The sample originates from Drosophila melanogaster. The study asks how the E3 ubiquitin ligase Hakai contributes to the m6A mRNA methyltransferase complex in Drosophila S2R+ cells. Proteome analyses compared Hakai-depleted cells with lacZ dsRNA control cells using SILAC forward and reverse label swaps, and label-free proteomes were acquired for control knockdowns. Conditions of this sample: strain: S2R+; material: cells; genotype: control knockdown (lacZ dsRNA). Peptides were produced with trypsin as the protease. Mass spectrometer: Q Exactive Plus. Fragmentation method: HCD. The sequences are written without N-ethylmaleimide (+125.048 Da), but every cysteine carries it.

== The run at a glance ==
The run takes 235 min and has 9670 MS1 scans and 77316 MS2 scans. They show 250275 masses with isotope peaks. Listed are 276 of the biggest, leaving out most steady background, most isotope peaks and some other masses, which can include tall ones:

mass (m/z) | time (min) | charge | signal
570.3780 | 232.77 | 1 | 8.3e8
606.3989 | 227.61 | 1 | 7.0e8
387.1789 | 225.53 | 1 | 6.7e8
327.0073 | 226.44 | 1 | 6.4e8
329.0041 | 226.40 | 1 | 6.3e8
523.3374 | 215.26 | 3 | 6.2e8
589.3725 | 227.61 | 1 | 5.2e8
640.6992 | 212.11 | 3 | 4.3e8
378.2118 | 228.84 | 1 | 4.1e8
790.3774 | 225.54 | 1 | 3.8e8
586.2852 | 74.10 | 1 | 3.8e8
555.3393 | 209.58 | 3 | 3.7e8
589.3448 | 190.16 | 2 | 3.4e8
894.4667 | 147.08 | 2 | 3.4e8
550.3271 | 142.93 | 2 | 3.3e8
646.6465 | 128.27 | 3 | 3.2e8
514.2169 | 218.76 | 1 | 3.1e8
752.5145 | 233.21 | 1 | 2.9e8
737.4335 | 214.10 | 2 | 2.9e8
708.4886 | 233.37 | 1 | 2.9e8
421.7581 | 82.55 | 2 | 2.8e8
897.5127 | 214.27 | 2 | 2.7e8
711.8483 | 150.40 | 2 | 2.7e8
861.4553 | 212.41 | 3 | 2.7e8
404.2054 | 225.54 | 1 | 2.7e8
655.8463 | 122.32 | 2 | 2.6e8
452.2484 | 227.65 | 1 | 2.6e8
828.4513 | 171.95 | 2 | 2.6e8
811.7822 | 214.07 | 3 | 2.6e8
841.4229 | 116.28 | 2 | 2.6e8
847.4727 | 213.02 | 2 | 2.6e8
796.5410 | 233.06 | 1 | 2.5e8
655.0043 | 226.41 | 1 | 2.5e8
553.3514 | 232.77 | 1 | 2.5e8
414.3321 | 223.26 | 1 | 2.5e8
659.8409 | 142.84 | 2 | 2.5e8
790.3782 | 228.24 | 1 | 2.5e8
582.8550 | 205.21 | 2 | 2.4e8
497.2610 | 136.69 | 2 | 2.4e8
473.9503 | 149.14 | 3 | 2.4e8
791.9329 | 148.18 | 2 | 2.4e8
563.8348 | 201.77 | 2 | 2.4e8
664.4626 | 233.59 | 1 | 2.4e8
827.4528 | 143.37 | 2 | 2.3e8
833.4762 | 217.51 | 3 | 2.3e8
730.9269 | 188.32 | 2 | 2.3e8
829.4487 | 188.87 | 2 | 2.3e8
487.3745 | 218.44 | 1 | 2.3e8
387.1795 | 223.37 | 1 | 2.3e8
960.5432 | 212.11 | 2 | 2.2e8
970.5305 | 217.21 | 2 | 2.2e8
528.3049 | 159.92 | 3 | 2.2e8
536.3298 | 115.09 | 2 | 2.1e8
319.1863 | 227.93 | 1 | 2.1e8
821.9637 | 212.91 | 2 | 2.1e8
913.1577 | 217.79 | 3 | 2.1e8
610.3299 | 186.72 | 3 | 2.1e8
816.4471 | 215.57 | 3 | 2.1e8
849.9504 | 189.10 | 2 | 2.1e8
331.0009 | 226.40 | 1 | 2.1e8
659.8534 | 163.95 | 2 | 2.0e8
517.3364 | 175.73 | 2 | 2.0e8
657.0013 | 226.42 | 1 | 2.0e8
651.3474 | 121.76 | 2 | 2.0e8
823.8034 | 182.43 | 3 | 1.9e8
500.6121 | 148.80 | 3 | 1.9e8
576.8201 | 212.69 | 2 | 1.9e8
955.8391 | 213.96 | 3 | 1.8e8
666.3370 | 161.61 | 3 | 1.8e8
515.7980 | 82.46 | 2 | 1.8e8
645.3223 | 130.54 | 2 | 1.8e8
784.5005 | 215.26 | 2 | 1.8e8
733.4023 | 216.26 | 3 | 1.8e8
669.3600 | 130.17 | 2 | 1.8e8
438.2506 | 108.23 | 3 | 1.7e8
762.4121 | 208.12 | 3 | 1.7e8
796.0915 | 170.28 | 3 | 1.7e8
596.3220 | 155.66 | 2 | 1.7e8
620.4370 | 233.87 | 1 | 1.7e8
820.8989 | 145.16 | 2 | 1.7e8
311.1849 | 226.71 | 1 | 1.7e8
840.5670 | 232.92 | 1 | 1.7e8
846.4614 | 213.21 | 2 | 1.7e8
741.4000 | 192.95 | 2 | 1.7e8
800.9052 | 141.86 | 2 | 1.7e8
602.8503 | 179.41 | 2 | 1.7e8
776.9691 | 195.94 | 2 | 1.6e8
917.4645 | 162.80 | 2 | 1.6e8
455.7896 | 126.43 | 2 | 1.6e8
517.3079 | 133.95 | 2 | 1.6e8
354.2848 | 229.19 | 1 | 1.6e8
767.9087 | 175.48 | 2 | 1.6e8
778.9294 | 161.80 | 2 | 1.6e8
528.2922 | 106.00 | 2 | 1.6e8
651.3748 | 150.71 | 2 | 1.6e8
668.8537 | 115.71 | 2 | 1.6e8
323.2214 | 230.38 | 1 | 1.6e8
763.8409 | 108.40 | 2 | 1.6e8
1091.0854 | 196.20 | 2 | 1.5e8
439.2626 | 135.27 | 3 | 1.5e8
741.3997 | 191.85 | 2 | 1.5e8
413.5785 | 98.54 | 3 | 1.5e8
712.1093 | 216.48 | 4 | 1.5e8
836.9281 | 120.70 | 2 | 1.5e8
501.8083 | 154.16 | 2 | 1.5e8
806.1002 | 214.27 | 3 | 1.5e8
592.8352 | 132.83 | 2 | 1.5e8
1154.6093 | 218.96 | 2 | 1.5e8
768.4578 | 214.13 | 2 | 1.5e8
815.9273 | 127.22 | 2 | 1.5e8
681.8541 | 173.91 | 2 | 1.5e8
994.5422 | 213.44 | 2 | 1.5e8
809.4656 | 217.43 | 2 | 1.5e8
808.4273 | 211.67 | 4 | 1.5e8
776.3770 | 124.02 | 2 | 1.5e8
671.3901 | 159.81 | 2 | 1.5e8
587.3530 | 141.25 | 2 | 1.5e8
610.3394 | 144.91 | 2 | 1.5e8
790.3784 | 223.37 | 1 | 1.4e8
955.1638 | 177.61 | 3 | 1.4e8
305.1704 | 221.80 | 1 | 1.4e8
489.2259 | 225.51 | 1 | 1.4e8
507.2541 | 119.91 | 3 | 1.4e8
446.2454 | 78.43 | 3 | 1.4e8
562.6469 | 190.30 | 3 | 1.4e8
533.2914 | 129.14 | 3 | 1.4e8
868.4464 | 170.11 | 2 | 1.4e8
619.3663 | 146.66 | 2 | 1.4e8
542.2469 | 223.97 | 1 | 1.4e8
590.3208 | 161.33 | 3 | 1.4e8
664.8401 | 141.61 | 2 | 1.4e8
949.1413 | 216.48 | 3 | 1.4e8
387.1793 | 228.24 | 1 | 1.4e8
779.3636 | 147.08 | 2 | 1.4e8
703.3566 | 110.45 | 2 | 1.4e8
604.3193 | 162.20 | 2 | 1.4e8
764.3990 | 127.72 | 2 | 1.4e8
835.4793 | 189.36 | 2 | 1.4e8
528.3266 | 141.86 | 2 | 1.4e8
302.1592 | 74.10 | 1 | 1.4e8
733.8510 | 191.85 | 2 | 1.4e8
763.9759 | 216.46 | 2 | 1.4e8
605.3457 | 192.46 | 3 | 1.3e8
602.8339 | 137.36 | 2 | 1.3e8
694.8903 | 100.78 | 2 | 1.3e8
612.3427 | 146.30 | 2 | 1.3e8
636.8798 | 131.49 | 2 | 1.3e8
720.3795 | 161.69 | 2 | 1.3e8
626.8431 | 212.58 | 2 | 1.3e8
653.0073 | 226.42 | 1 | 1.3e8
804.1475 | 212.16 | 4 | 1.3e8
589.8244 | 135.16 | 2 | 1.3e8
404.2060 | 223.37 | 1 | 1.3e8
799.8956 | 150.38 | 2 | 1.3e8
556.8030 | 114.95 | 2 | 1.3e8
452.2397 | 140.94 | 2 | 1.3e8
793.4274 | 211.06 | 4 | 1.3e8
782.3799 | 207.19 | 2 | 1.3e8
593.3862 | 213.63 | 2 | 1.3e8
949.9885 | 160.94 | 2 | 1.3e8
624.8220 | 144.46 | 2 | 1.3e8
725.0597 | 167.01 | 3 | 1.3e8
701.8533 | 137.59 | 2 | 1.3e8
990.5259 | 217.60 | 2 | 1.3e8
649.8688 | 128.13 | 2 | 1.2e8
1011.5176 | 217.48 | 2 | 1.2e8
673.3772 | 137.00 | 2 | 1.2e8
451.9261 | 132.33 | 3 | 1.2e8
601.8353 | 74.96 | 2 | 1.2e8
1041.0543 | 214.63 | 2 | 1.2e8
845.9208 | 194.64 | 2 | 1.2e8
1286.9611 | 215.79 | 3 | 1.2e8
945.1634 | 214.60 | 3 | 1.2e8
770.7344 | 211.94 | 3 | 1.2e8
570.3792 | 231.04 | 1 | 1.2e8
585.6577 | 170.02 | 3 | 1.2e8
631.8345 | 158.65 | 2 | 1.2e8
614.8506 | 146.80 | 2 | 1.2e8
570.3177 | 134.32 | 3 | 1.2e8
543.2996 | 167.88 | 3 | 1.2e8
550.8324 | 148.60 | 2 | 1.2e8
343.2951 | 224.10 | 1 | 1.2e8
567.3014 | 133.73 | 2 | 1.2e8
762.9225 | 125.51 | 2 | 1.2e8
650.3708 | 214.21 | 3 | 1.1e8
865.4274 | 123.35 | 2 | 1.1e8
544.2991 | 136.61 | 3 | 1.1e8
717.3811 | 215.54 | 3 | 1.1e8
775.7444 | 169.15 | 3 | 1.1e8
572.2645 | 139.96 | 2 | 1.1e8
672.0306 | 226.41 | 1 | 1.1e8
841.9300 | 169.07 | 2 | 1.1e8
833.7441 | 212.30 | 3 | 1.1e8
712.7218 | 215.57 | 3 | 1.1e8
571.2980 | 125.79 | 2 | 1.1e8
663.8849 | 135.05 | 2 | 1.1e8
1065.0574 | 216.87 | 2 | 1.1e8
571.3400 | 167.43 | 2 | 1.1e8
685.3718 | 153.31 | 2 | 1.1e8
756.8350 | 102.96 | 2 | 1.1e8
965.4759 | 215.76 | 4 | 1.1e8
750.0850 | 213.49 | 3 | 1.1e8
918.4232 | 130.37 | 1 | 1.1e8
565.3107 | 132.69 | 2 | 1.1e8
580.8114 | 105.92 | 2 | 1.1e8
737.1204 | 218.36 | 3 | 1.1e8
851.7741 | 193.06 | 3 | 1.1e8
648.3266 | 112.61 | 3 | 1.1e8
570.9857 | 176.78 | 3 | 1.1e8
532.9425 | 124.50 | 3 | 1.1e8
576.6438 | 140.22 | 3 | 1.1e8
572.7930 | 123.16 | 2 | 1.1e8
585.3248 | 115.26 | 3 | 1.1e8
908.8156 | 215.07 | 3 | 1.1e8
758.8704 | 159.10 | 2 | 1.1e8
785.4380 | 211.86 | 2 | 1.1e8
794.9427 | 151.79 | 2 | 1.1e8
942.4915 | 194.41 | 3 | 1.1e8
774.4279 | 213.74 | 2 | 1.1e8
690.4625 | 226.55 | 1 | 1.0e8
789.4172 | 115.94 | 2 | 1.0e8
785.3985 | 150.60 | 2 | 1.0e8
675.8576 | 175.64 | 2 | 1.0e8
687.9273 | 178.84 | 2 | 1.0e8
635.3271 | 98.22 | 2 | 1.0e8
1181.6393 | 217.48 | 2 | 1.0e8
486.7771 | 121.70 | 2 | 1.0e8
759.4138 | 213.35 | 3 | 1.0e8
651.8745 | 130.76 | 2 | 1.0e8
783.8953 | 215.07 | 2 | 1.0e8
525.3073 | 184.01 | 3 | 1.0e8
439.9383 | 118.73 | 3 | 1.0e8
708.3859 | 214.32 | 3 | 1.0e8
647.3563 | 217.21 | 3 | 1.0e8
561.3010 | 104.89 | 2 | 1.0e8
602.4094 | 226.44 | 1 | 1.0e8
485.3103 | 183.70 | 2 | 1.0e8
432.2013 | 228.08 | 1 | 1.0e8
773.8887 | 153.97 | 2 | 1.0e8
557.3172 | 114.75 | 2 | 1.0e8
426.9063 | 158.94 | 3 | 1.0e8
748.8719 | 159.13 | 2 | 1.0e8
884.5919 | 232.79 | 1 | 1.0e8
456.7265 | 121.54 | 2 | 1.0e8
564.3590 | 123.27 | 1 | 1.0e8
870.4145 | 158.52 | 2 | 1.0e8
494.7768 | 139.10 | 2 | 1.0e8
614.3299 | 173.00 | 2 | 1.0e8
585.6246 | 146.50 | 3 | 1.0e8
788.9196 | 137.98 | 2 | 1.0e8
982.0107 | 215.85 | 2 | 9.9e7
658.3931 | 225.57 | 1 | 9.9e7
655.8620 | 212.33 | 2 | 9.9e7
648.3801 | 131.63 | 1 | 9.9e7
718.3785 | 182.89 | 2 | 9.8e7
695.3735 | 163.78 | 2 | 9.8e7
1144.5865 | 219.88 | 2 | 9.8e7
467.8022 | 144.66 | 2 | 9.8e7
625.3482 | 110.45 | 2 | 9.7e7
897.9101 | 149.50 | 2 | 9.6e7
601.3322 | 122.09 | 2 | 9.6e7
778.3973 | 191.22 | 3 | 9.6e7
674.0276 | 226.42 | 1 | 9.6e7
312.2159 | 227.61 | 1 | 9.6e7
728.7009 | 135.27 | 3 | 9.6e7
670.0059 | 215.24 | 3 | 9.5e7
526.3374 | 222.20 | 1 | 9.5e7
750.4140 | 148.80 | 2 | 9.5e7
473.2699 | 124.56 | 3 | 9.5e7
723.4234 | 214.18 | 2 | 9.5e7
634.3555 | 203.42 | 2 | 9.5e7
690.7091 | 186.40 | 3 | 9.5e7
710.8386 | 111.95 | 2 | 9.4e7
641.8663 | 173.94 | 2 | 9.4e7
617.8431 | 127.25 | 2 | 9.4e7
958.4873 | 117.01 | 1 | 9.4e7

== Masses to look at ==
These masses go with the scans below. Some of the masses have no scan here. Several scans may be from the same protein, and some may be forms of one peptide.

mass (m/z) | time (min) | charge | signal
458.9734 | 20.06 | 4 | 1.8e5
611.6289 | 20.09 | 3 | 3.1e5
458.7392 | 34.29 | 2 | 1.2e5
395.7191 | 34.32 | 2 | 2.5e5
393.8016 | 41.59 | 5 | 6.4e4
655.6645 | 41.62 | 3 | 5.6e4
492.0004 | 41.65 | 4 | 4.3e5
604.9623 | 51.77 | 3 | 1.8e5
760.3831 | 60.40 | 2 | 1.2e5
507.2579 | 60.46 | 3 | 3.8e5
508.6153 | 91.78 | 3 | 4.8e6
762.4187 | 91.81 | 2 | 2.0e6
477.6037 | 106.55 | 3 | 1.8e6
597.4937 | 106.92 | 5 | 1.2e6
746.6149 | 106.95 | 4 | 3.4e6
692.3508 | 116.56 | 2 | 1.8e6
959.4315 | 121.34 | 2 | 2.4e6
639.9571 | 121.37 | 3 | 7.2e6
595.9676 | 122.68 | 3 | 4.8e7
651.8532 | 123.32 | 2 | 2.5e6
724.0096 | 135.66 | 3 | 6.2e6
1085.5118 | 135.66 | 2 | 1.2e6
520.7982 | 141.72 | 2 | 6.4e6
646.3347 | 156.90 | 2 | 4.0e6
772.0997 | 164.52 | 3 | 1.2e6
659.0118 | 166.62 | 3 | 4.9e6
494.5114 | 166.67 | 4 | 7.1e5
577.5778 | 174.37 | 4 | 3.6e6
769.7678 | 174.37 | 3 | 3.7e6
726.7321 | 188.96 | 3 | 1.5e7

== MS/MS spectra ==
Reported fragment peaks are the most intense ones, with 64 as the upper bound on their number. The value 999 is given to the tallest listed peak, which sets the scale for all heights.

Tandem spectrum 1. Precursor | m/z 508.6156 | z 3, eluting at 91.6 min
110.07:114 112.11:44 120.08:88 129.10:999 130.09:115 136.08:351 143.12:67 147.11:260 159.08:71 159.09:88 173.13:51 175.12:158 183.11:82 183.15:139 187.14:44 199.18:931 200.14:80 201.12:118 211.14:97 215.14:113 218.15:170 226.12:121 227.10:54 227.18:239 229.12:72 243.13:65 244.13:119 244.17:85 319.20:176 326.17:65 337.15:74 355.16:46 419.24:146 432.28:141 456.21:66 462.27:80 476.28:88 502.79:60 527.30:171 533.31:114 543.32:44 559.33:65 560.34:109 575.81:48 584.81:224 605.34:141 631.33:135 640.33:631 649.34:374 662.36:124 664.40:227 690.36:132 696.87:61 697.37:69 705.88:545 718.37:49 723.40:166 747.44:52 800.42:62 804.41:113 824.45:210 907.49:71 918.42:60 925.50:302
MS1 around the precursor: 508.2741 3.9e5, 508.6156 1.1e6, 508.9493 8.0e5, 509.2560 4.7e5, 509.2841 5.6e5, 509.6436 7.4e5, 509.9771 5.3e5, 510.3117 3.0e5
Matches:
#1 LLEDKTTYQLTAK (0.99)
Fragment annotation: 129.10 is y1-H2O, 199.18 is a2, 640.33 is y11-H2O(2+), 705.88 is y12(2+), 649.34 is y11(2+), 136.08 is Y immonium, 925.50 is y8, 147.11 is y1, 227.18 is b2, 584.81 is y10(2+), 824.45 is y7, 319.20 is y3, 527.30 is y9(2+), 218.15 is y2, 723.40 is y6, 432.28 is y4, 244.13 is DK internal, 201.12 is y2-NH3, 130.09 is y1-NH3, 215.14 is LT internal, 560.34 is y5, 200.14 is y2-H2O, 907.49 is y8-H2O, 697.37 is y12-NH3(2+), 243.13 is LE internal, 696.87 is y12-H2O(2+), 575.81 is y10-H2O(2+), 543.32 is y5-NH3, 187.14 is LT-CO internal

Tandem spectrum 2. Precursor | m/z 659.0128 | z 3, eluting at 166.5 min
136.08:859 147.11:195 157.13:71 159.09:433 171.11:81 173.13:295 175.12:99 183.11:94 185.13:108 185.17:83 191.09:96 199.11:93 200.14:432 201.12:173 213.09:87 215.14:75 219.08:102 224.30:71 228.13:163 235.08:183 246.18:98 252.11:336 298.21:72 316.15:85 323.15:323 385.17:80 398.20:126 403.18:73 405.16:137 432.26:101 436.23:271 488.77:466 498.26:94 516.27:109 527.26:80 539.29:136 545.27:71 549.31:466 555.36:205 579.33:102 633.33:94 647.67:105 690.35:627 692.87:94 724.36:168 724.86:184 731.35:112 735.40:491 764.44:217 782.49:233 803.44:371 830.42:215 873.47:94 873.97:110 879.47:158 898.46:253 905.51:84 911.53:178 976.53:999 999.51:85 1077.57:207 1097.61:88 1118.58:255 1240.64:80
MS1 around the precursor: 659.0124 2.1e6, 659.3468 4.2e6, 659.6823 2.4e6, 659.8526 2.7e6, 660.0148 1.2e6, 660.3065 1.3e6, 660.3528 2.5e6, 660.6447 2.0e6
Matches:
#1 NHAILWYTPDGKFWVK (0.99)
Fragment annotation: 976.53 is y8, 136.08 is Y immonium, 735.40 is b6, 488.77 is y8(2+), 549.31 is b5, 159.09 is W immonium, 252.11 is b2, 323.15 is b3, 436.23 is b4, 898.46 is b7, 764.44 is y6, 1077.57 is y9, 147.11 is y1, 235.08 is b2-NH3, 879.47 is y7, 539.29 is y9(2+), 398.20 is PDGK internal, 731.35 is PDGKFW internal, 185.13 is AI internal, 579.33 is y4, 432.26 is y3, 246.18 is y2, 199.11 is TP internal, 213.09 is PD internal, 999.51 is b8, 171.11 is TP-CO internal, 1240.64 is y10, 298.21 is AIL internal, 545.27 is PDGKF internal, 157.13 is AI-CO internal
Probably mixed in: SISDLIGSLNSGR, charge 2, m/z 659.85; its peaks: 175.12 is y1, 201.12 is b2, 403.18 is b4, 516.27 is b5, 633.33 is y6, 690.35 is y7, 803.44 is y8, 1118.58 is y11

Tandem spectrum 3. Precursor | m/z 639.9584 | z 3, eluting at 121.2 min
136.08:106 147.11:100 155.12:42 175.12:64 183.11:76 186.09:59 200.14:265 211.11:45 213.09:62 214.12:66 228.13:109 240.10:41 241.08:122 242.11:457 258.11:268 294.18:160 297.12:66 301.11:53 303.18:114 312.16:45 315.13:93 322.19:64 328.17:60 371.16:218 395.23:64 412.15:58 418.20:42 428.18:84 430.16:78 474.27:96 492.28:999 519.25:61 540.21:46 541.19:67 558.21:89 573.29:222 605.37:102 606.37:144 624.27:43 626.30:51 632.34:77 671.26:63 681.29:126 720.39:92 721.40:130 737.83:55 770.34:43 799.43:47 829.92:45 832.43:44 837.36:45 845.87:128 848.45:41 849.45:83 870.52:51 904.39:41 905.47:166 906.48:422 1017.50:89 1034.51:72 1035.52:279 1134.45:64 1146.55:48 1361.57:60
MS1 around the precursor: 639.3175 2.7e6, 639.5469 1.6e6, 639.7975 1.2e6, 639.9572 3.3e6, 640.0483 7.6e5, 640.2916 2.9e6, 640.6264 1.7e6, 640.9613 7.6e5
Matches:
#1 NLDTINLDDYDHAQDR (0.99)
Fragment annotation: 200.14 is a2, 845.87 is y14(2+), 681.29 is y11(2+), 228.13 is b2, 136.08 is Y immonium, 175.12 is y1, 1134.45 is y9, 1361.57 is y11, 737.83 is y12(2+), 626.30 is y5, 837.36 is y14-NH3(2+), 211.11 is b2-NH3, 624.27 is y10(2+), 418.20 is y3, 904.39 is y7

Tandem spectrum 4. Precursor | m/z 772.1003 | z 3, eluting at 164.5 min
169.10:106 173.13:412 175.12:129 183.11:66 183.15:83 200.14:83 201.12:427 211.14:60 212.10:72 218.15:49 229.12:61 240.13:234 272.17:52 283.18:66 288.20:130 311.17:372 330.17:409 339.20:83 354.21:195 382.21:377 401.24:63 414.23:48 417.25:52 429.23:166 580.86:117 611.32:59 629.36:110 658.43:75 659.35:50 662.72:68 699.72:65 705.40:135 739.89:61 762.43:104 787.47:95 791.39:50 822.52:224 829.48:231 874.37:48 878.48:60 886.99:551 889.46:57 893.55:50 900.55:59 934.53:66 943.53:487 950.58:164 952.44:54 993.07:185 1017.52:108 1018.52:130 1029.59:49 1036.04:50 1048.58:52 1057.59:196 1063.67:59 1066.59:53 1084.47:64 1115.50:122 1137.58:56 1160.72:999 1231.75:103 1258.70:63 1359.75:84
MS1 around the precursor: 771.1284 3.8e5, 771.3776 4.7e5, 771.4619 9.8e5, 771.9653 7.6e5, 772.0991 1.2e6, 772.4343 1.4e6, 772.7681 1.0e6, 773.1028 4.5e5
Matches:
#1 SLEVLN[Deamidated]GKLTTQELELKELR (0.99)
Fragment annotation: 886.99 is y15(2+), 943.53 is y16(2+), 201.12 is b2, 173.13 is a2, 330.17 is b3, 829.48 is y14(2+), 1057.59 is y18(2+), 993.07 is y17(2+), 429.23 is b4, 705.40 is y18(3+), 288.20 is y2, 175.12 is y1, 787.47 is y6, 1359.75 is y11, 658.43 is y5, 183.11 is b2-H2O, 934.53 is y16-H2O(2+), 1258.70 is y10, 401.24 is a4, 229.12 is EV internal, 878.48 is y15-NH3(2+), 900.55 is y7, 1048.58 is y18-H2O(2+), 417.25 is y3, 1029.59 is y8, 414.23 is LN[Deamidated]GK internal

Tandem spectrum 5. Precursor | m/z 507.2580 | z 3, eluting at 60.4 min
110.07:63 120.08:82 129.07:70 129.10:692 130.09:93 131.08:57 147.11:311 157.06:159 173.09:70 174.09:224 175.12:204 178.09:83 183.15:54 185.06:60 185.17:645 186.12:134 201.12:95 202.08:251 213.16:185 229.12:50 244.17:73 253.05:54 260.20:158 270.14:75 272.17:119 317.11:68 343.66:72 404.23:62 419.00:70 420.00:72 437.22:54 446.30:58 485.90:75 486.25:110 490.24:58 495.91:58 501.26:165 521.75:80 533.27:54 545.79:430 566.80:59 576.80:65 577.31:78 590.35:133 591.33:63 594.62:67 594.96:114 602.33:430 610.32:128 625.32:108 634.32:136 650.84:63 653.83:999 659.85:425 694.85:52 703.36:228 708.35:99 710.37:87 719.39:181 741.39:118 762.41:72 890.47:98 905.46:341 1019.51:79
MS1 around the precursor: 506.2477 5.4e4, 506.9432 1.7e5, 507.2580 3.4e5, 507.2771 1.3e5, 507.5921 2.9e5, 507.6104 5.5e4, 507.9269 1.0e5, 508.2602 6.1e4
Matches:
#1 NSDLGKGEEGSSVLK (0.99)
Fragment annotation: 129.10 is y1-H2O, 545.79 is y11(2+), 602.33 is y12(2+), 659.85 is y13(2+), 905.46 is y9, 147.11 is y1, 202.08 is b2, 703.36 is y14(2+), 174.09 is a2, 719.39 is y7, 501.26 is prec-H2O(3+), 260.20 is y2, 590.35 is y6, 130.09 is y1-NH3, 317.11 is b3, 650.84 is y13-H2O(2+), 185.06 is b2-NH3, 446.30 is y4, 694.85 is y14-NH3(2+)

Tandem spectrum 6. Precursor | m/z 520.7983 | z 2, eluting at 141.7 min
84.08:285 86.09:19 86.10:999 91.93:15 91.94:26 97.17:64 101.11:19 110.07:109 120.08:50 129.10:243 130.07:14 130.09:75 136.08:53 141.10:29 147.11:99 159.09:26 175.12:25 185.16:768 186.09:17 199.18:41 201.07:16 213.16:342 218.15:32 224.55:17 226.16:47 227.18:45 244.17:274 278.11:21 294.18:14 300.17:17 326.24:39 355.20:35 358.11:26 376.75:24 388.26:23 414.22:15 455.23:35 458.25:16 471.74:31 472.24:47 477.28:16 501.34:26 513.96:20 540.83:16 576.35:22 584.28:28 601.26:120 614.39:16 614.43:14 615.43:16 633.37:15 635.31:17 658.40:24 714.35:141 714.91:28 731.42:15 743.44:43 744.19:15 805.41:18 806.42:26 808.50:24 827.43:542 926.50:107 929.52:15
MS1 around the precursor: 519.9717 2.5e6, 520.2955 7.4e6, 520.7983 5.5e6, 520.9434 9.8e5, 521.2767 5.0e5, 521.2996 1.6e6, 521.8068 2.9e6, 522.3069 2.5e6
Matches:
#1 IVLLCEPK selected as M+1 (0.99)
Fragment annotation: 86.10 is L/I immonium, 185.16 is a2, 827.43 is y6, 213.16 is b2, 84.08 is K-NH3 immonium, 244.17 is y2, 129.10 is y1-H2O, 714.35 is y5, 601.26 is y4, 926.50 is y7, 147.11 is y1, 130.09 is y1-NH3, 226.16 is y2-H2O, 227.18 is LL internal, 199.18 is LL-CO internal, 326.24 is b3, 455.23 is LLC internal, 355.20 is y3-H2O, 584.28 is LLCE internal, 358.11 is CE internal, 101.11 is K immonium, 414.22 is y6(2+)

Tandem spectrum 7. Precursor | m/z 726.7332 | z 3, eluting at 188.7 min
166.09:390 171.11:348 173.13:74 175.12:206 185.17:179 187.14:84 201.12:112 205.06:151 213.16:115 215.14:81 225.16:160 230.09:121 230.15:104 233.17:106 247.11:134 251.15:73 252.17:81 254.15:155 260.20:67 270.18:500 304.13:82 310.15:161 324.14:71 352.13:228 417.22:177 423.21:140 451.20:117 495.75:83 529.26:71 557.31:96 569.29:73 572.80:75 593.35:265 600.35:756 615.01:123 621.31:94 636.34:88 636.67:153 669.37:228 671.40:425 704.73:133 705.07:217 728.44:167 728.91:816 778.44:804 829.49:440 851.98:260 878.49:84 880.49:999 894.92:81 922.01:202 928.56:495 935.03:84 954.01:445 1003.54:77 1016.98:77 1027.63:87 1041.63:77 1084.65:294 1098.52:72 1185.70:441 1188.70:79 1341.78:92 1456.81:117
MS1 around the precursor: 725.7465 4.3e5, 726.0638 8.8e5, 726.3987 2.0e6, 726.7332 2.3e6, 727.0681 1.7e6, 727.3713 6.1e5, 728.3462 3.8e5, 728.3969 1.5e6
Matches:
#1 TAHLTSEIHFLQGQIELLK (0.90)
Fragment annotation: 669.37 is y17(3+), 310.15 is b3, 878.49 is y15(2+), 187.14 is y3(2+), 935.03 is y16(2+), 495.75 is b9(2+), 1188.70 is y10, 1041.63 is y9, 569.29 is b10(2+), 260.20 is y2
Probably mixed in: GLVM[Oxidation]GFVDGVTGVVTKPVTGAR, charge 3, m/z 726.06; its peaks: 171.11 is b2, 175.12 is y1, 270.18 is b3, 417.22 is b4, 600.35 is y6, 621.31 is b6, 728.44 is y7, 829.49 is y8, 928.56 is y9, 1027.63 is y10, 1084.65 is y11, 1185.70 is y12, 1341.78 is y14, 1456.81 is y15

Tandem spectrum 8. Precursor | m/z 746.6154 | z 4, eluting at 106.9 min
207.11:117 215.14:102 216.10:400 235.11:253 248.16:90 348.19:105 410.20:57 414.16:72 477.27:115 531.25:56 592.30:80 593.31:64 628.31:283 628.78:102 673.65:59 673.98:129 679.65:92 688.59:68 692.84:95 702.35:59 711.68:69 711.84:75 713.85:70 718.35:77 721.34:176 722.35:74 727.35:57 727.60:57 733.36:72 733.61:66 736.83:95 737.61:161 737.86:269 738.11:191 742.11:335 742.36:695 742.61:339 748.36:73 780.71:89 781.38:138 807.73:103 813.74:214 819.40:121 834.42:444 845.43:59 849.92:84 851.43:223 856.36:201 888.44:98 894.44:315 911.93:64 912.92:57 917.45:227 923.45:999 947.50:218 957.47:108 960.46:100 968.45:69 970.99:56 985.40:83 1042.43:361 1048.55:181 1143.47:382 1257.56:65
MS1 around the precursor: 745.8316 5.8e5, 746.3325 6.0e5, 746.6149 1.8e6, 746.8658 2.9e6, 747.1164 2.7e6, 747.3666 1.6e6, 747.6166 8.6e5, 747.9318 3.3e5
Matches:
#1 NTSEIVDHFKNHSSTTHTILEDSAATK (0.99)
Fragment annotation: 923.45 is y25(3+), 742.36 is y20(3+), 834.42 is y8, 216.10 is b2, 742.11 is prec-H2O(4+), 894.44 is y24(3+), 851.43 is y23(3+), 947.50 is y9, 813.74 is y22(3+), 1048.55 is y10, 721.34 is y7, 781.38 is y15(2+), 477.27 is y5, 215.14 is TI internal, 692.84 is y25(4+), 679.65 is b18(3+), 248.16 is y2, 780.71 is y21(3+), 849.92 is y16(2+), 592.30 is y6, 711.84 is b12(2+), 414.16 is b4-H2O, 968.45 is b17(2+), 593.31 is y11(2+), 970.99 is y18(2+)

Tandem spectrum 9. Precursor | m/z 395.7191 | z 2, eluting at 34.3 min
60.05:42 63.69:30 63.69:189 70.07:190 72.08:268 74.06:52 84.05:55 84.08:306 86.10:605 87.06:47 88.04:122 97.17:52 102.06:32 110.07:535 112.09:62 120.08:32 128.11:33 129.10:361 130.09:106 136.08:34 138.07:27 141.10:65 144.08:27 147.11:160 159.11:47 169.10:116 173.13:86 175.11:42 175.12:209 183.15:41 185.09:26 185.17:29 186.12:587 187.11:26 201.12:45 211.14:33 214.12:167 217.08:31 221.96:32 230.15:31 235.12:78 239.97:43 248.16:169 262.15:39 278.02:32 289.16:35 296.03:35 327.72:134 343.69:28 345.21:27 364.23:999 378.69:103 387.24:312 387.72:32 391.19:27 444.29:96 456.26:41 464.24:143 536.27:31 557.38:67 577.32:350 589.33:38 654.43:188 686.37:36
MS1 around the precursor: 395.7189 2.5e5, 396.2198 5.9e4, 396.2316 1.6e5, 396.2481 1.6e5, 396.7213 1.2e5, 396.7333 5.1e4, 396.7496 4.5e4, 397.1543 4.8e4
Matches:
#1 NVLSETK (0.90)
Fragment annotation: 86.10 is L/I immonium, 186.12 is a2, 129.10 is y1-H2O, 577.32 is y5, 84.08 is K-NH3 immonium, 72.08 is V immonium, 248.16 is y2, 214.12 is b2, 147.11 is y1, 464.24 is y4, 130.09 is y1-NH3, 84.05 is E-H2O immonium, 74.06 is T immonium, 87.06 is a1, 60.05 is S immonium, 289.16 is y5(2+), 102.06 is E immonium, 230.15 is y2-H2O

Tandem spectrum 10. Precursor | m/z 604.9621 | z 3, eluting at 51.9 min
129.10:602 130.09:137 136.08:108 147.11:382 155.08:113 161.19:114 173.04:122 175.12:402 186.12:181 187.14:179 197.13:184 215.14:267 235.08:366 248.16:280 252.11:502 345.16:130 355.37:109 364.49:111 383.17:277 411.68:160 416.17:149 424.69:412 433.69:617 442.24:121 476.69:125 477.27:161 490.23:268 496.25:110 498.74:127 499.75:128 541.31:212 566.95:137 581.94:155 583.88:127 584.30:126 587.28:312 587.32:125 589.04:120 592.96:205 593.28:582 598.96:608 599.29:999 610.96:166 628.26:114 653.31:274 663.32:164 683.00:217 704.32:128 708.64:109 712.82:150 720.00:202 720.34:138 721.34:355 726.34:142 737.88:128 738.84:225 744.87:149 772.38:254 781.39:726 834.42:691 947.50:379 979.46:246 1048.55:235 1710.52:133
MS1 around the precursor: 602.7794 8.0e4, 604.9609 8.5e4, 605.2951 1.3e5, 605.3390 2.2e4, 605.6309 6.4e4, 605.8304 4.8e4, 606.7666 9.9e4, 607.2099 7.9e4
Compared with scan 8, this peptide measures about 1170.57 Da lighter. Shared peaks include scan 8's y2, y5, y7, y8, y9, y10 and y15(2+). Moved by the same mass, divided by the ion's charge: scan 8's b17(2+) to 383.17 (b7(2+) here).
Matches:
#1 NHSSTTHTILEDSAATK (0.99)
Fragment annotation: 599.29 is prec-NH3(3+), 781.39 is y15(2+), 834.42 is y8, 433.69 is b8(2+), 598.96 is prec-H2O(3+), 129.10 is y1-H2O, 252.11 is b2, 424.69 is b8-H2O(2+), 147.11 is y1, 947.50 is y9, 235.08 is b2-NH3, 721.34 is y7, 248.16 is y2, 383.17 is b7(2+), 490.23 is b9(2+), 215.14 is TI internal, 772.38 is y15-H2O(2+), 979.46 is b9, 1048.55 is y10, 738.84 is b14-H2O(2+), 197.13 is TI-H2O internal, 187.14 is TI-CO internal, 477.27 is y5, 566.95 is y16(3+), 130.09 is y1-NH3, 737.88 is y14(2+), 584.30 is y11-H2O(2+), 628.26 is b6

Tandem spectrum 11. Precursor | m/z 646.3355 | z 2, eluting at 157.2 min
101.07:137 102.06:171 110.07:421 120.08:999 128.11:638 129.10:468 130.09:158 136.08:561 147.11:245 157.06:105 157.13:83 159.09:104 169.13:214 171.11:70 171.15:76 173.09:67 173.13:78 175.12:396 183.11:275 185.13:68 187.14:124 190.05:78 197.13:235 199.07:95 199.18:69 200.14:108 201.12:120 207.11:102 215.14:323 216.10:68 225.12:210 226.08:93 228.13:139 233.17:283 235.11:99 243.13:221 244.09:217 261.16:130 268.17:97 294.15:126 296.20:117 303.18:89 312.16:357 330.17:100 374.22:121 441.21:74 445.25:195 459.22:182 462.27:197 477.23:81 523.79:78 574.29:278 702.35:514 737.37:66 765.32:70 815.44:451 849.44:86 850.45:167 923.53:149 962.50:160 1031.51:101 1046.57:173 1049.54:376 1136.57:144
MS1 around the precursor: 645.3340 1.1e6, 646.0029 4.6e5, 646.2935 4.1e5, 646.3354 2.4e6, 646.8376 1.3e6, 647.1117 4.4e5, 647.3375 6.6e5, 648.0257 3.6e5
Matches:
#1 [Acetyl]-LSSFLQEAAQR (0.85)
Fragment annotation: 120.08 is F immonium, 128.11 is a1, 702.35 is y6, 815.44 is y7, 175.12 is y1, 1049.54 is y9, 312.16 is b3-H2O, 215.14 is a2, 233.17 is FL-CO internal, 574.29 is y5, 243.13 is b2, 225.12 is b2-H2O, 445.25 is y4, 459.22 is b4-H2O, 102.06 is E immonium, 962.50 is y8, 1136.57 is y10, 101.07 is Q immonium, 261.16 is FL internal, 374.22 is y3, 207.11 is SF-CO internal, 330.17 is b3, 235.11 is SF internal, 303.18 is y2, 477.23 is b4

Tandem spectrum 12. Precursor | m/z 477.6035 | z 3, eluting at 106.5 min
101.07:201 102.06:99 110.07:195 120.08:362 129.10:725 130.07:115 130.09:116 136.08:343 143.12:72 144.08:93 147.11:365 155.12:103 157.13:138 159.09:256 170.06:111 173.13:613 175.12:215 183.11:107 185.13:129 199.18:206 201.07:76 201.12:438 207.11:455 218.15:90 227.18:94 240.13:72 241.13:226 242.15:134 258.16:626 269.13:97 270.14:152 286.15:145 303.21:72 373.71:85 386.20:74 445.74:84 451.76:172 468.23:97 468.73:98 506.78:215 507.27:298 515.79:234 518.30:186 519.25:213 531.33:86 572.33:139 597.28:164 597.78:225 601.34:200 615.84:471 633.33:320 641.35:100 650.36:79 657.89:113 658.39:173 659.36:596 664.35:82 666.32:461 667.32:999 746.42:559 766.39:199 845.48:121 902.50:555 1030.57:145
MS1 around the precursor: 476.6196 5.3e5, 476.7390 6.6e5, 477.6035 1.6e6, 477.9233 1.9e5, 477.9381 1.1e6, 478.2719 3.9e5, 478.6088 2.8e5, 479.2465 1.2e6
Matches:
#1 LSSLQGVLDNTRK (0.99)
Fragment annotation: 129.10 is y1-H2O, 173.13 is a2, 659.36 is y12(2+), 746.42 is y6, 902.50 is y8, 615.84 is y11(2+), 201.12 is b2, 147.11 is y1, 633.33 is y5, 507.27 is y9-NH3(2+), 515.79 is y9(2+), 506.78 is y9-H2O(2+), 101.07 is Q immonium, 518.30 is y4, 451.76 is y8(2+), 270.14 is b3-H2O, 1030.57 is y9, 572.33 is y10(2+), 242.15 is LQ internal, 845.48 is y7, 130.09 is y1-NH3, 183.11 is b2-H2O, 373.71 is y6(2+), 650.36 is y12-H2O(2+), 386.20 is SLQG internal, 303.21 is y2

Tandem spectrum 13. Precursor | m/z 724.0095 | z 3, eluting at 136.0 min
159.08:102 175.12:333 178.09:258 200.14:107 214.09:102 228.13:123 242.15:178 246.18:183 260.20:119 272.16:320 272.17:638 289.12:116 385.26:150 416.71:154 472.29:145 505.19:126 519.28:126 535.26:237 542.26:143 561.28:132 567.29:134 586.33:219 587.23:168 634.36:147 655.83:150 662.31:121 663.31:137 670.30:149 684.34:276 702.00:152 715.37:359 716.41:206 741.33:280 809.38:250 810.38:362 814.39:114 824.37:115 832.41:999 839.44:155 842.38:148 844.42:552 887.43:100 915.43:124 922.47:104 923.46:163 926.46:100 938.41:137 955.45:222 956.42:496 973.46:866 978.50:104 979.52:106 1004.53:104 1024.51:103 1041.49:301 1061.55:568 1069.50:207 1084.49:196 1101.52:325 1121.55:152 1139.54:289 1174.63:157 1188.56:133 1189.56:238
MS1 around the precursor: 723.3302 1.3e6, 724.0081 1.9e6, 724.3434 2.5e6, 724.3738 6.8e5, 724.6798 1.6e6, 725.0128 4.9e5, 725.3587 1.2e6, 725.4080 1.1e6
Matches:
#1 GVDHNFATNLQEEENSLPR (0.99)
Fragment annotation: 973.46 is y8, 272.17 is y2, 844.42 is y7, 956.42 is b9, 715.37 is y6, 175.12 is y1, 1101.52 is y9, 741.33 is b7, 535.26 is b10(2+), 955.45 is y8-H2O, 586.33 is y5, 1069.50 is b10, 1084.49 is y9-NH3, 242.15 is LQ internal, 385.26 is y3, 670.30 is b6, 842.38 is b8, 472.29 is y4, 542.26 is y9-H2O(2+), 938.41 is b9-H2O, 228.13 is y4-NH3(2+), 824.37 is b8-H2O, 814.39 is a8

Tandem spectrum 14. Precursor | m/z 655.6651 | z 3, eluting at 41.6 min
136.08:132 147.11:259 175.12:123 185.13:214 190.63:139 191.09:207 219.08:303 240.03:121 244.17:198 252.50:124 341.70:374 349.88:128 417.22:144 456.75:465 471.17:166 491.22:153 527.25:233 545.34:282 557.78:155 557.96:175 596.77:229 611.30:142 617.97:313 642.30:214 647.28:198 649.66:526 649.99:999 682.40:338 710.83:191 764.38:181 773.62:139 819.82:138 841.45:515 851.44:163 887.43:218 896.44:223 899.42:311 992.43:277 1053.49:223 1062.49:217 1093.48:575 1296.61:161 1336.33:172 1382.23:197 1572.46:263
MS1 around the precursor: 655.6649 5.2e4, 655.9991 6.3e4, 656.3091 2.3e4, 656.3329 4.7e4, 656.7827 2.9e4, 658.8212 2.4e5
Matches:
#1 IHRDLSESDTEHLKER (0.90)
Fragment annotation: 649.99 is prec-NH3(3+), 649.66 is prec-H2O(3+), 456.75 is y7(2+), 341.70 is y5(2+), 682.40 is y5, 617.97 is y15(3+), 545.34 is y4, 527.25 is b9(2+), 1053.49 is b9, 887.43 is b15-NH3(2+), 642.30 is b11(2+), 710.83 is b12(2+), 851.44 is b7, 557.78 is y9(2+), 417.22 is b7-H2O(2+), 175.12 is y1

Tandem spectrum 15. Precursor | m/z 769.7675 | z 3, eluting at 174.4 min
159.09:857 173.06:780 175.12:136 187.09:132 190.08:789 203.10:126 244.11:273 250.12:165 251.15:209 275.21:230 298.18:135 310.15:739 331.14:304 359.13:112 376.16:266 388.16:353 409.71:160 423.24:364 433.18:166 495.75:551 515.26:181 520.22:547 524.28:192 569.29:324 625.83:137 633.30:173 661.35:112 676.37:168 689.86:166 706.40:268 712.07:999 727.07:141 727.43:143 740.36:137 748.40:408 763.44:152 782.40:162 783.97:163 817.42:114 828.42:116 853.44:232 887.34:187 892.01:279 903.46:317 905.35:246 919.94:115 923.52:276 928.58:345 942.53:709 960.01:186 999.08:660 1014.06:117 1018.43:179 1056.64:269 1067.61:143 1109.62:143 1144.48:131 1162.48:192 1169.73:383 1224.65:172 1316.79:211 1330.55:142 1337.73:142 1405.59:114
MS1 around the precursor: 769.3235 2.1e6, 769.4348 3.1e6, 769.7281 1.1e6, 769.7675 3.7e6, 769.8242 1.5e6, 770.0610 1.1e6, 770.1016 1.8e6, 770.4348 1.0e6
Matches:
#1 TAHLTSEIHFLQGQIELLKK selected as M+1 (0.99)
Fragment annotation: 712.07 is y18(3+), 310.15 is b3, 942.53 is y16(2+), 999.08 is y17(2+), 495.75 is b9(2+), 1169.73 is y10, 423.24 is b4, 928.58 is y8, 569.29 is b10(2+), 903.46 is b16(2+), 892.01 is y15(2+), 1056.64 is y9, 853.44 is b8, 275.21 is y2, 1316.79 is y11, 251.15 is HL internal, 524.28 is b5, 960.01 is b17(2+), 689.86 is b12(2+), 783.97 is y13(2+), 782.40 is b14(2+), 763.44 is prec-H2O(3+), 727.43 is y12(2+), 1067.61 is y18(2+), 740.36 is b7, 625.83 is b11(2+)

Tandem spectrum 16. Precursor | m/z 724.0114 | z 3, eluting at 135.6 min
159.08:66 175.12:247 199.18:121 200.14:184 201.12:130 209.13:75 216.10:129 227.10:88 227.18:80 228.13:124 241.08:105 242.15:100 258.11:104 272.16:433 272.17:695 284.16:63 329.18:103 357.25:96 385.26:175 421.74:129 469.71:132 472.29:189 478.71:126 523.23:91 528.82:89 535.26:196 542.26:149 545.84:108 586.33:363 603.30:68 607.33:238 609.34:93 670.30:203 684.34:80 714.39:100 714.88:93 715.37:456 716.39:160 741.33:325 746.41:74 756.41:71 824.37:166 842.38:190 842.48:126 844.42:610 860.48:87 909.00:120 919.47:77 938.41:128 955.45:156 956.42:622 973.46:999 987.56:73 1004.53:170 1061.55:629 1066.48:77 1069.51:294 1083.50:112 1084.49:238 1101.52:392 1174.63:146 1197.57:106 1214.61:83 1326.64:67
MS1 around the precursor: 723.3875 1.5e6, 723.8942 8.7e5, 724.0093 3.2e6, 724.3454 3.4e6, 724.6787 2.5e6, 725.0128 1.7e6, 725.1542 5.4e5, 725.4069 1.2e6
The same precursor as scan 13 and at about the same time. Shared peaks include that scan's y2, y3, y4, y5, y6, y7, y8 and y9.
Matches:
#1 GVDHNFATNLQEEENSLPR (0.99)
Fragment annotation: 973.46 is y8, 272.17 is y2, 956.42 is b9, 844.42 is y7, 715.37 is y6, 1101.52 is y9, 586.33 is y5, 741.33 is b7, 1069.51 is b10, 175.12 is y1, 1084.49 is y9-NH3, 670.30 is b6, 535.26 is b10(2+), 842.38 is b8, 472.29 is y4, 385.26 is y3, 824.37 is b8-H2O, 955.45 is y8-H2O, 542.26 is y9-H2O(2+), 469.71 is b9-H2O(2+), 201.12 is SL internal, 216.10 is TN internal, 938.41 is b9-H2O, 478.71 is b9(2+), 228.13 is y4-NH3(2+), 1083.50 is y9-H2O, 1197.57 is b11, 258.11 is QE internal, 329.18 is TNL internal, 242.15 is LQ internal, 523.23 is b5, 1214.61 is y10

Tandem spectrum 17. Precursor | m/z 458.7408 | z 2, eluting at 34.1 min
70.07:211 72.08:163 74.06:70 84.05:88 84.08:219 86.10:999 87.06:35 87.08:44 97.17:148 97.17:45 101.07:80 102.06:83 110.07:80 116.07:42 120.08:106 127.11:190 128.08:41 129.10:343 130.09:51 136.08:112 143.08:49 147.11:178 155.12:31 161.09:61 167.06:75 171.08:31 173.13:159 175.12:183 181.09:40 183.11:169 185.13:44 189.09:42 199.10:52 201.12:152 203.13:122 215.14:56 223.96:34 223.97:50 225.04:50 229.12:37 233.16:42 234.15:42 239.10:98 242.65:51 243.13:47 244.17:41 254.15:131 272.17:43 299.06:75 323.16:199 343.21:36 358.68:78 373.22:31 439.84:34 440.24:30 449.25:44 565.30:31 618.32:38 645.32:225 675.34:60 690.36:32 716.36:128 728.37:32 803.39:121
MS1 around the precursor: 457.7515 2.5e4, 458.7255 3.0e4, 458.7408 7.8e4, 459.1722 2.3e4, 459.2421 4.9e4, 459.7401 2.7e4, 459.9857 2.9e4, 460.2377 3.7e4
Matches:
#1 LSAPNAESK (0.98)
Fragment annotation: 86.10 is L/I immonium, 129.10 is y1-H2O, 645.32 is y6, 84.08 is K-NH3 immonium, 70.07 is P immonium, 323.16 is y6(2+), 147.11 is y1, 183.11 is b2-H2O, 173.13 is a2, 201.12 is b2, 254.15 is b3-H2O, 716.36 is y7, 803.39 is y8, 84.05 is E-H2O immonium, 102.06 is E immonium, 358.68 is y7(2+), 130.09 is y1-NH3, 234.15 is y2, 244.17 is a3, 87.06 is N immonium

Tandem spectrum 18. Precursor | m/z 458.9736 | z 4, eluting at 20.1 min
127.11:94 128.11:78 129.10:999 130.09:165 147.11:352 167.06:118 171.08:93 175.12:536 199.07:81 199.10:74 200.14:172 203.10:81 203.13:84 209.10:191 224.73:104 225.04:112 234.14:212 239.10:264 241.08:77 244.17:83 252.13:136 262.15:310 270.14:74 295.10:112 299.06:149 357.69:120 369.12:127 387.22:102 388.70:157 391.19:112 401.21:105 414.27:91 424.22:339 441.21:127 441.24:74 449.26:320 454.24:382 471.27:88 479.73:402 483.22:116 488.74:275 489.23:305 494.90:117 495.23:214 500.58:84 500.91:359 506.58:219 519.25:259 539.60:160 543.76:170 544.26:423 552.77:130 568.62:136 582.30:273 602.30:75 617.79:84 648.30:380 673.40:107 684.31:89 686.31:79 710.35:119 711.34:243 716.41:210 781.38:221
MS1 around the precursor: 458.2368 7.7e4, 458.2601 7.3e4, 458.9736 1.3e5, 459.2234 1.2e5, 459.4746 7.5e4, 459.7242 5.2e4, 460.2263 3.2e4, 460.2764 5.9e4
Matches:
#1 ESVRQEQEAKEQESR (0.99)
Fragment annotation: 175.12 is y1, 544.26 is y9-NH3(2+), 479.73 is y8-H2O(2+), 454.24 is b4-H2O, 648.30 is y5, 424.22 is y7(2+), 262.15 is y2, 488.74 is y8(2+), 582.30 is b5-H2O, 519.25 is y4, 711.34 is b6-H2O, 506.58 is y12(3+), 200.14 is AK internal, 543.76 is y9-H2O(2+), 539.60 is y13(3+), 388.70 is y6(2+), 568.62 is y14(3+), 552.77 is y9(2+), 391.19 is y3, 471.27 is SVRQ internal, 199.07 is b2-H2O

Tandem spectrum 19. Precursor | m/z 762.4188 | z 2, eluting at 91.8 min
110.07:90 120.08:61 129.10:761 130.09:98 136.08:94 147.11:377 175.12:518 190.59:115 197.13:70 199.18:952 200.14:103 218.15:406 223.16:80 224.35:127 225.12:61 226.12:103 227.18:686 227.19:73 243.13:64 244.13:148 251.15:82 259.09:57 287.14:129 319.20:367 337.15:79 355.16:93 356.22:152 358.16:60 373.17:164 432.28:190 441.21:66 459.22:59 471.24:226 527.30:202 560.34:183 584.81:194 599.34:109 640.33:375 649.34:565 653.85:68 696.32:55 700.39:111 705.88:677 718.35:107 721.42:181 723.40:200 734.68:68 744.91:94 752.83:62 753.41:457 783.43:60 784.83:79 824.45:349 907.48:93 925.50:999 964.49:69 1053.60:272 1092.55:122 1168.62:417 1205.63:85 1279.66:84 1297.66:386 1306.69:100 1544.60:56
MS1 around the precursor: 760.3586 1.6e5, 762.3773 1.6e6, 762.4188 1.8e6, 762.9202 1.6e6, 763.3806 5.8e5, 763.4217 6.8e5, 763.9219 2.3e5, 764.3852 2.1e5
The same neutral mass as scan 1, at another charge and at about the same time. Shared peaks include that scan's y5, y6, y7, y8, y9(2+), y10(2+), y11(2+) and y12(2+).
Matches:
#1 LLEDKTTYQLTAK (0.99)
Fragment annotation: 925.50 is y8, 199.18 is a2, 129.10 is y1-H2O, 227.18 is b2, 705.88 is y12(2+), 649.34 is y11(2+), 753.41 is prec-H2O(2+), 1168.62 is y10, 218.15 is y2, 1297.66 is y11, 147.11 is y1, 640.33 is y11-H2O(2+), 319.20 is y3, 824.45 is y7, 1053.60 is y9, 471.24 is b4, 527.30 is y9(2+), 723.40 is y6, 584.81 is y10(2+), 432.28 is y4, 560.34 is y5, 373.17 is EDK internal, 356.22 is b3, 244.13 is DK internal, 1092.55 is b9, 700.39 is b6, 599.34 is b5, 200.14 is y2-H2O, 1306.69 is b11, 130.09 is y1-NH3, 136.08 is Y immonium, 355.16 is EDK-H2O internal, 907.48 is y8-H2O, 1205.63 is b10, 1279.66 is y11-H2O, 964.49 is b8, 653.85 is b11(2+), 243.13 is LE internal, 225.12 is LE-H2O internal, 358.16 is LED internal

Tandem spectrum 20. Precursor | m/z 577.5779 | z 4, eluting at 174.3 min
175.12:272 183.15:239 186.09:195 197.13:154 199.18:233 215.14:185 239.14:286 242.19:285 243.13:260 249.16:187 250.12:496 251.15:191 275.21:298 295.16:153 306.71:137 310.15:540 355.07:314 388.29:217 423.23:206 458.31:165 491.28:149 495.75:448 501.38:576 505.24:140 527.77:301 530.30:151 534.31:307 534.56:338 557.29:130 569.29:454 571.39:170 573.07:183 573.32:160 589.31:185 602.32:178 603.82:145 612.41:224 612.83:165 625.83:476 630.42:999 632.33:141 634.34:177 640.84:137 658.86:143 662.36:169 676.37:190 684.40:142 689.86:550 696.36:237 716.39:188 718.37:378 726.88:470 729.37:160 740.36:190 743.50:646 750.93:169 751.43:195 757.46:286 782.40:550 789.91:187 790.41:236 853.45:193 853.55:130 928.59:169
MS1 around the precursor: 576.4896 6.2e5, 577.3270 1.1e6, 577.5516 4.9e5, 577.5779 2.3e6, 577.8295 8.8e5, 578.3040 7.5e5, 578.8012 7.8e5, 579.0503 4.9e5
Matches:
#1 TAHLTSEIHFLQGQIELLKK selected as M+1 (0.99)
Fragment annotation: 630.42 is y5, 743.50 is y6, 501.38 is y4, 689.86 is b12(2+), 782.40 is b14(2+), 310.15 is b3, 625.83 is b11(2+), 569.29 is b10(2+), 495.75 is b9(2+), 718.37 is b13(2+), 534.56 is y18(4+) iso1, 534.31 is y18(4+), 275.21 is y2, 242.19 is LK internal, 243.13 is EI internal, 612.41 is y5-H2O, 388.29 is y3, 423.23 is b4, 186.09 is QG internal, 853.45 is b8, 251.15 is HL internal, 740.36 is b7, 215.14 is LT internal, 573.07 is prec-NH3(4+), 928.59 is y8, 573.32 is prec-NH3(4+) iso1, 197.13 is LT-H2O internal, 306.71 is y5-H2O(2+), 853.55 is y7-H2O

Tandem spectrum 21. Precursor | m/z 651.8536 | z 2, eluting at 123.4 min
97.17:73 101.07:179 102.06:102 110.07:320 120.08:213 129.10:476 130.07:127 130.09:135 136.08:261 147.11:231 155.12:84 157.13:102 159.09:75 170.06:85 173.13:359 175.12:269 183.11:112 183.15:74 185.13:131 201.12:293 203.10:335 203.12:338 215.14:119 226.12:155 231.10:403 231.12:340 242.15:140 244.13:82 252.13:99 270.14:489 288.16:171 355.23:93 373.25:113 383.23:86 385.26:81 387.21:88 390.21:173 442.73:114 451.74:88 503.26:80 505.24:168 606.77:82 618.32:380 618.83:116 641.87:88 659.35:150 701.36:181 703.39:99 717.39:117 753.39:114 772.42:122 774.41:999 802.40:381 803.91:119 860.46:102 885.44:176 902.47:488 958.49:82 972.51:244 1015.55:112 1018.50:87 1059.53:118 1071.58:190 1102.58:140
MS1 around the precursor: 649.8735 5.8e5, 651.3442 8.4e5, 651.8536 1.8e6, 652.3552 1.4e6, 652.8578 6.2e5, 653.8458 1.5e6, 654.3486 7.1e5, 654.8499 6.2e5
Against scan 12, this peptide measures about 128.10 Da lighter. Shared peaks include scan 12's b2. Shifted by that mass: that scan's y2 to 175.12 (y1 here), y4 to 390.21 (y3 here), y5 to 505.24 (y4 here), y6 to 618.32 (y5 here), y7 to 717.39 (y6 here).
Matches:
#1 LSSLQGVLDNTR (0.99)
Fragment annotation: 774.41 is y7, 270.14 is b3-H2O, 902.47 is y8, 618.32 is y5, 173.13 is a2, 201.12 is b2, 175.12 is y1, 101.07 is Q immonium, 885.44 is y8-NH3, 390.21 is y3, 288.16 is b3, 505.24 is y4, 1102.58 is y10, 717.39 is y6, 442.73 is y8-H2O(2+), 1015.55 is y9, 183.11 is b2-H2O, 451.74 is y8(2+), 383.23 is b4-H2O

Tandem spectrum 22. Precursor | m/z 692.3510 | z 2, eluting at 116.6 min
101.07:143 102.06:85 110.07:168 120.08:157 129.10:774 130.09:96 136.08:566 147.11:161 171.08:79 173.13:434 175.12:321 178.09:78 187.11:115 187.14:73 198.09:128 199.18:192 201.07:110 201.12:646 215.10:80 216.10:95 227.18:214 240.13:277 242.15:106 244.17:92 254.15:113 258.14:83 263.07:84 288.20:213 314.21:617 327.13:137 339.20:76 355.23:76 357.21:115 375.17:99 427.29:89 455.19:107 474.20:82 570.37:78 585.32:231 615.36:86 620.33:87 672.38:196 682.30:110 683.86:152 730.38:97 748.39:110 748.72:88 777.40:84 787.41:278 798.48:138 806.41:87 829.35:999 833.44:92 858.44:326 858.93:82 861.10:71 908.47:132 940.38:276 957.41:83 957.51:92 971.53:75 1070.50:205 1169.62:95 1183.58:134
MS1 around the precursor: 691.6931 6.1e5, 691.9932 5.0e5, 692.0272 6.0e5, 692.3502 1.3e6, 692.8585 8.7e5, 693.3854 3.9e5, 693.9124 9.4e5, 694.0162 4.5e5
Matches:
#1 SILLQPNQDCK (0.99)
Fragment annotation: 829.35 is y6, 129.10 is y1-H2O, 201.12 is b2, 314.21 is b3, 173.13 is a2, 940.38 is y7-NH3, 1070.50 is y8, 147.11 is y1, 101.07 is Q immonium, 1183.58 is y9, 455.19 is PNQD internal, 375.17 is y2, 130.09 is y1-NH3, 427.29 is b4, 957.41 is y7, 355.23 is LLQ internal, 339.20 is LQP internal

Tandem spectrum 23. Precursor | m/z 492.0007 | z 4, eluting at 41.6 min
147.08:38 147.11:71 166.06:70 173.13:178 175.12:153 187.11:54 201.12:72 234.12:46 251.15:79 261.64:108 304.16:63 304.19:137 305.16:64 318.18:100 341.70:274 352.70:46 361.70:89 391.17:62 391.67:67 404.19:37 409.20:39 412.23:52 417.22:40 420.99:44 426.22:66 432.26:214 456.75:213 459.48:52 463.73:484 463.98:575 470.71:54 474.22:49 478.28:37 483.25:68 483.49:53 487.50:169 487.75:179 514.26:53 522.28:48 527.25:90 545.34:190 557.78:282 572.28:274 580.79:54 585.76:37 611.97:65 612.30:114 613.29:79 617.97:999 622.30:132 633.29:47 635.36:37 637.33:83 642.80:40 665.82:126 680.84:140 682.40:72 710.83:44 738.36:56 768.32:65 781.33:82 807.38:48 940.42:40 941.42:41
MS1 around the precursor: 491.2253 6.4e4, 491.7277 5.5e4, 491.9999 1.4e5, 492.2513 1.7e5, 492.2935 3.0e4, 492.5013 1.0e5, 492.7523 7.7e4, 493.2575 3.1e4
Same neutral mass as scan 14, at another charge and at about the same time. Shared peaks include that scan's b12(2+), y1, y4, y5, y5(2+), y7(2+), y9(2+) and y15(3+).
Matches:
#1 IHRDLSESDTEHLKER (0.99)
Fragment annotation: 617.97 is y15(3+), 463.98 is y15(4+) iso1, 463.73 is y15(4+), 557.78 is y9(2+), 341.70 is y5(2+), 572.28 is y14(3+), 432.26 is y3, 456.75 is y7(2+), 545.34 is y4, 487.75 is prec-NH3(4+), 173.13 is LS-CO internal, 487.50 is prec-H2O(4+), 175.12 is y1, 622.30 is y10(2+), 665.82 is y11(2+), 261.64 is b4(2+), 318.18 is b5(2+), 527.25 is b9(2+), 361.70 is b6(2+), 251.15 is b2, 613.29 is y10-H2O(2+), 682.40 is y5, 201.12 is LS internal, 426.22 is b7(2+), 304.16 is y2, 514.26 is y8(2+), 474.22 is b12(3+), 522.28 is b4, 633.29 is b11-H2O(2+), 352.70 is b6-H2O(2+), 710.83 is b12(2+), 417.22 is b7-H2O(2+), 635.36 is b5

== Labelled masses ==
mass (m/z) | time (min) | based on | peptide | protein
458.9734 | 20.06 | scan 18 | ESVRQEQEAKEQESR | Sarcolemmal membrane-associated protein (B5RJH6)
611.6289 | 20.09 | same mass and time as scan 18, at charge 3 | ESVRQEQEAKEQESR | Sarcolemmal membrane-associated protein (B5RJH6)
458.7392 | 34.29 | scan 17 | LSAPNAESK | Sarcolemmal membrane-associated protein (B5RJH6)
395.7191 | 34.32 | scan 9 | NVLSETK | Sarcolemmal membrane-associated protein (B5RJH6)
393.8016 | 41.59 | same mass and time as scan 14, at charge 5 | IHRDLSESDTEHLKER | Sarcolemmal membrane-associated protein (B5RJH6)
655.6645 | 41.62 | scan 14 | IHRDLSESDTEHLKER | Sarcolemmal membrane-associated protein (B5RJH6)
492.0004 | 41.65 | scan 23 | IHRDLSESDTEHLKER | Sarcolemmal membrane-associated protein (B5RJH6)
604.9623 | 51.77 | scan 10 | NHSSTTHTILEDSAATK | Sarcolemmal membrane-associated protein (B5RJH6)
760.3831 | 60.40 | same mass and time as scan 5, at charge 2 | NSDLGKGEEGSSVLK | Sarcolemmal membrane-associated protein (B5RJH6)
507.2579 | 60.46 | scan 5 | NSDLGKGEEGSSVLK | Sarcolemmal membrane-associated protein (B5RJH6)
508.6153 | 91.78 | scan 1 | LLEDKTTYQLTAK | Sarcolemmal membrane-associated protein (B5RJH6)
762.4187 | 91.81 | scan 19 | LLEDKTTYQLTAK | Sarcolemmal membrane-associated protein (B5RJH6)
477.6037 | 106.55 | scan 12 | LSSLQGVLDNTRK | Sarcolemmal membrane-associated protein (B5RJH6)
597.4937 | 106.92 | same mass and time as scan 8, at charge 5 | NTSEIVDHFKNHSSTTHTILEDSAATK | Sarcolemmal membrane-associated protein (B5RJH6)
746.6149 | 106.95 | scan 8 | NTSEIVDHFKNHSSTTHTILEDSAATK | Sarcolemmal membrane-associated protein (B5RJH6)
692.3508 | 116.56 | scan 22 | SILLQPNQDCK | Sarcolemmal membrane-associated protein (B5RJH6)
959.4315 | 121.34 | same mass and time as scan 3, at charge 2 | NLDTINLDDYDHAQDR | Sarcolemmal membrane-associated protein (B5RJH6)
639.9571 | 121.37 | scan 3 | NLDTINLDDYDHAQDR | Sarcolemmal membrane-associated protein (B5RJH6)
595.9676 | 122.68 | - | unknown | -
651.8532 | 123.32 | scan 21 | LSSLQGVLDNTR | Sarcolemmal membrane-associated protein (B5RJH6)
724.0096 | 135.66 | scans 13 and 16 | GVDHNFATNLQEEENSLPR | Sarcolemmal membrane-associated protein (B5RJH6)
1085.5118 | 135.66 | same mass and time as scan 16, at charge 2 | GVDHNFATNLQEEENSLPR | Sarcolemmal membrane-associated protein (B5RJH6)
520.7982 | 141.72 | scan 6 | IVLLCEPK selected as M+1 | Sarcolemmal membrane-associated protein (B5RJH6)
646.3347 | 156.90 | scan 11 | [Acetyl]-LSSFLQEAAQR | Sarcolemmal membrane-associated protein (B5RJH6)
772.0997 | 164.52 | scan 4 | SLEVLN[Deamidated]GKLTTQELELKELR | Sarcolemmal membrane-associated protein (B5RJH6)
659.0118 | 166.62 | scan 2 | NHAILWYTPDGKFWVK | Sarcolemmal membrane-associated protein (B5RJH6)
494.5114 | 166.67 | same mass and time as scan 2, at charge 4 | NHAILWYTPDGKFWVK | Sarcolemmal membrane-associated protein (B5RJH6)
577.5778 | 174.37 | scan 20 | TAHLTSEIHFLQGQIELLKK selected as M+1 | Sarcolemmal membrane-associated protein (B5RJH6)
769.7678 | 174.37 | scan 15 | TAHLTSEIHFLQGQIELLKK selected as M+1 | Sarcolemmal membrane-associated protein (B5RJH6)
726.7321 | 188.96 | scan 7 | TAHLTSEIHFLQGQIELLK | Sarcolemmal membrane-associated protein (B5RJH6)

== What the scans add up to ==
- Scans 1, 2, 3, 4, 5, 6, 7, 8, 9, 10, 11, 12, 13, 14, 15, 16, 17, 18, 19, 20, 21, 22 and 23: 19 peptides of Sarcolemmal membrane-associated protein (CG17494-RB, B5RJH6). These scans cover residues 241-248, 256-266, 291-306, 390-400, 408-420, 465-477, 542-576, 582-597, 602-617, 640-646, 672-686, 719-754, 790-809 and 814-832 of its 927 residues.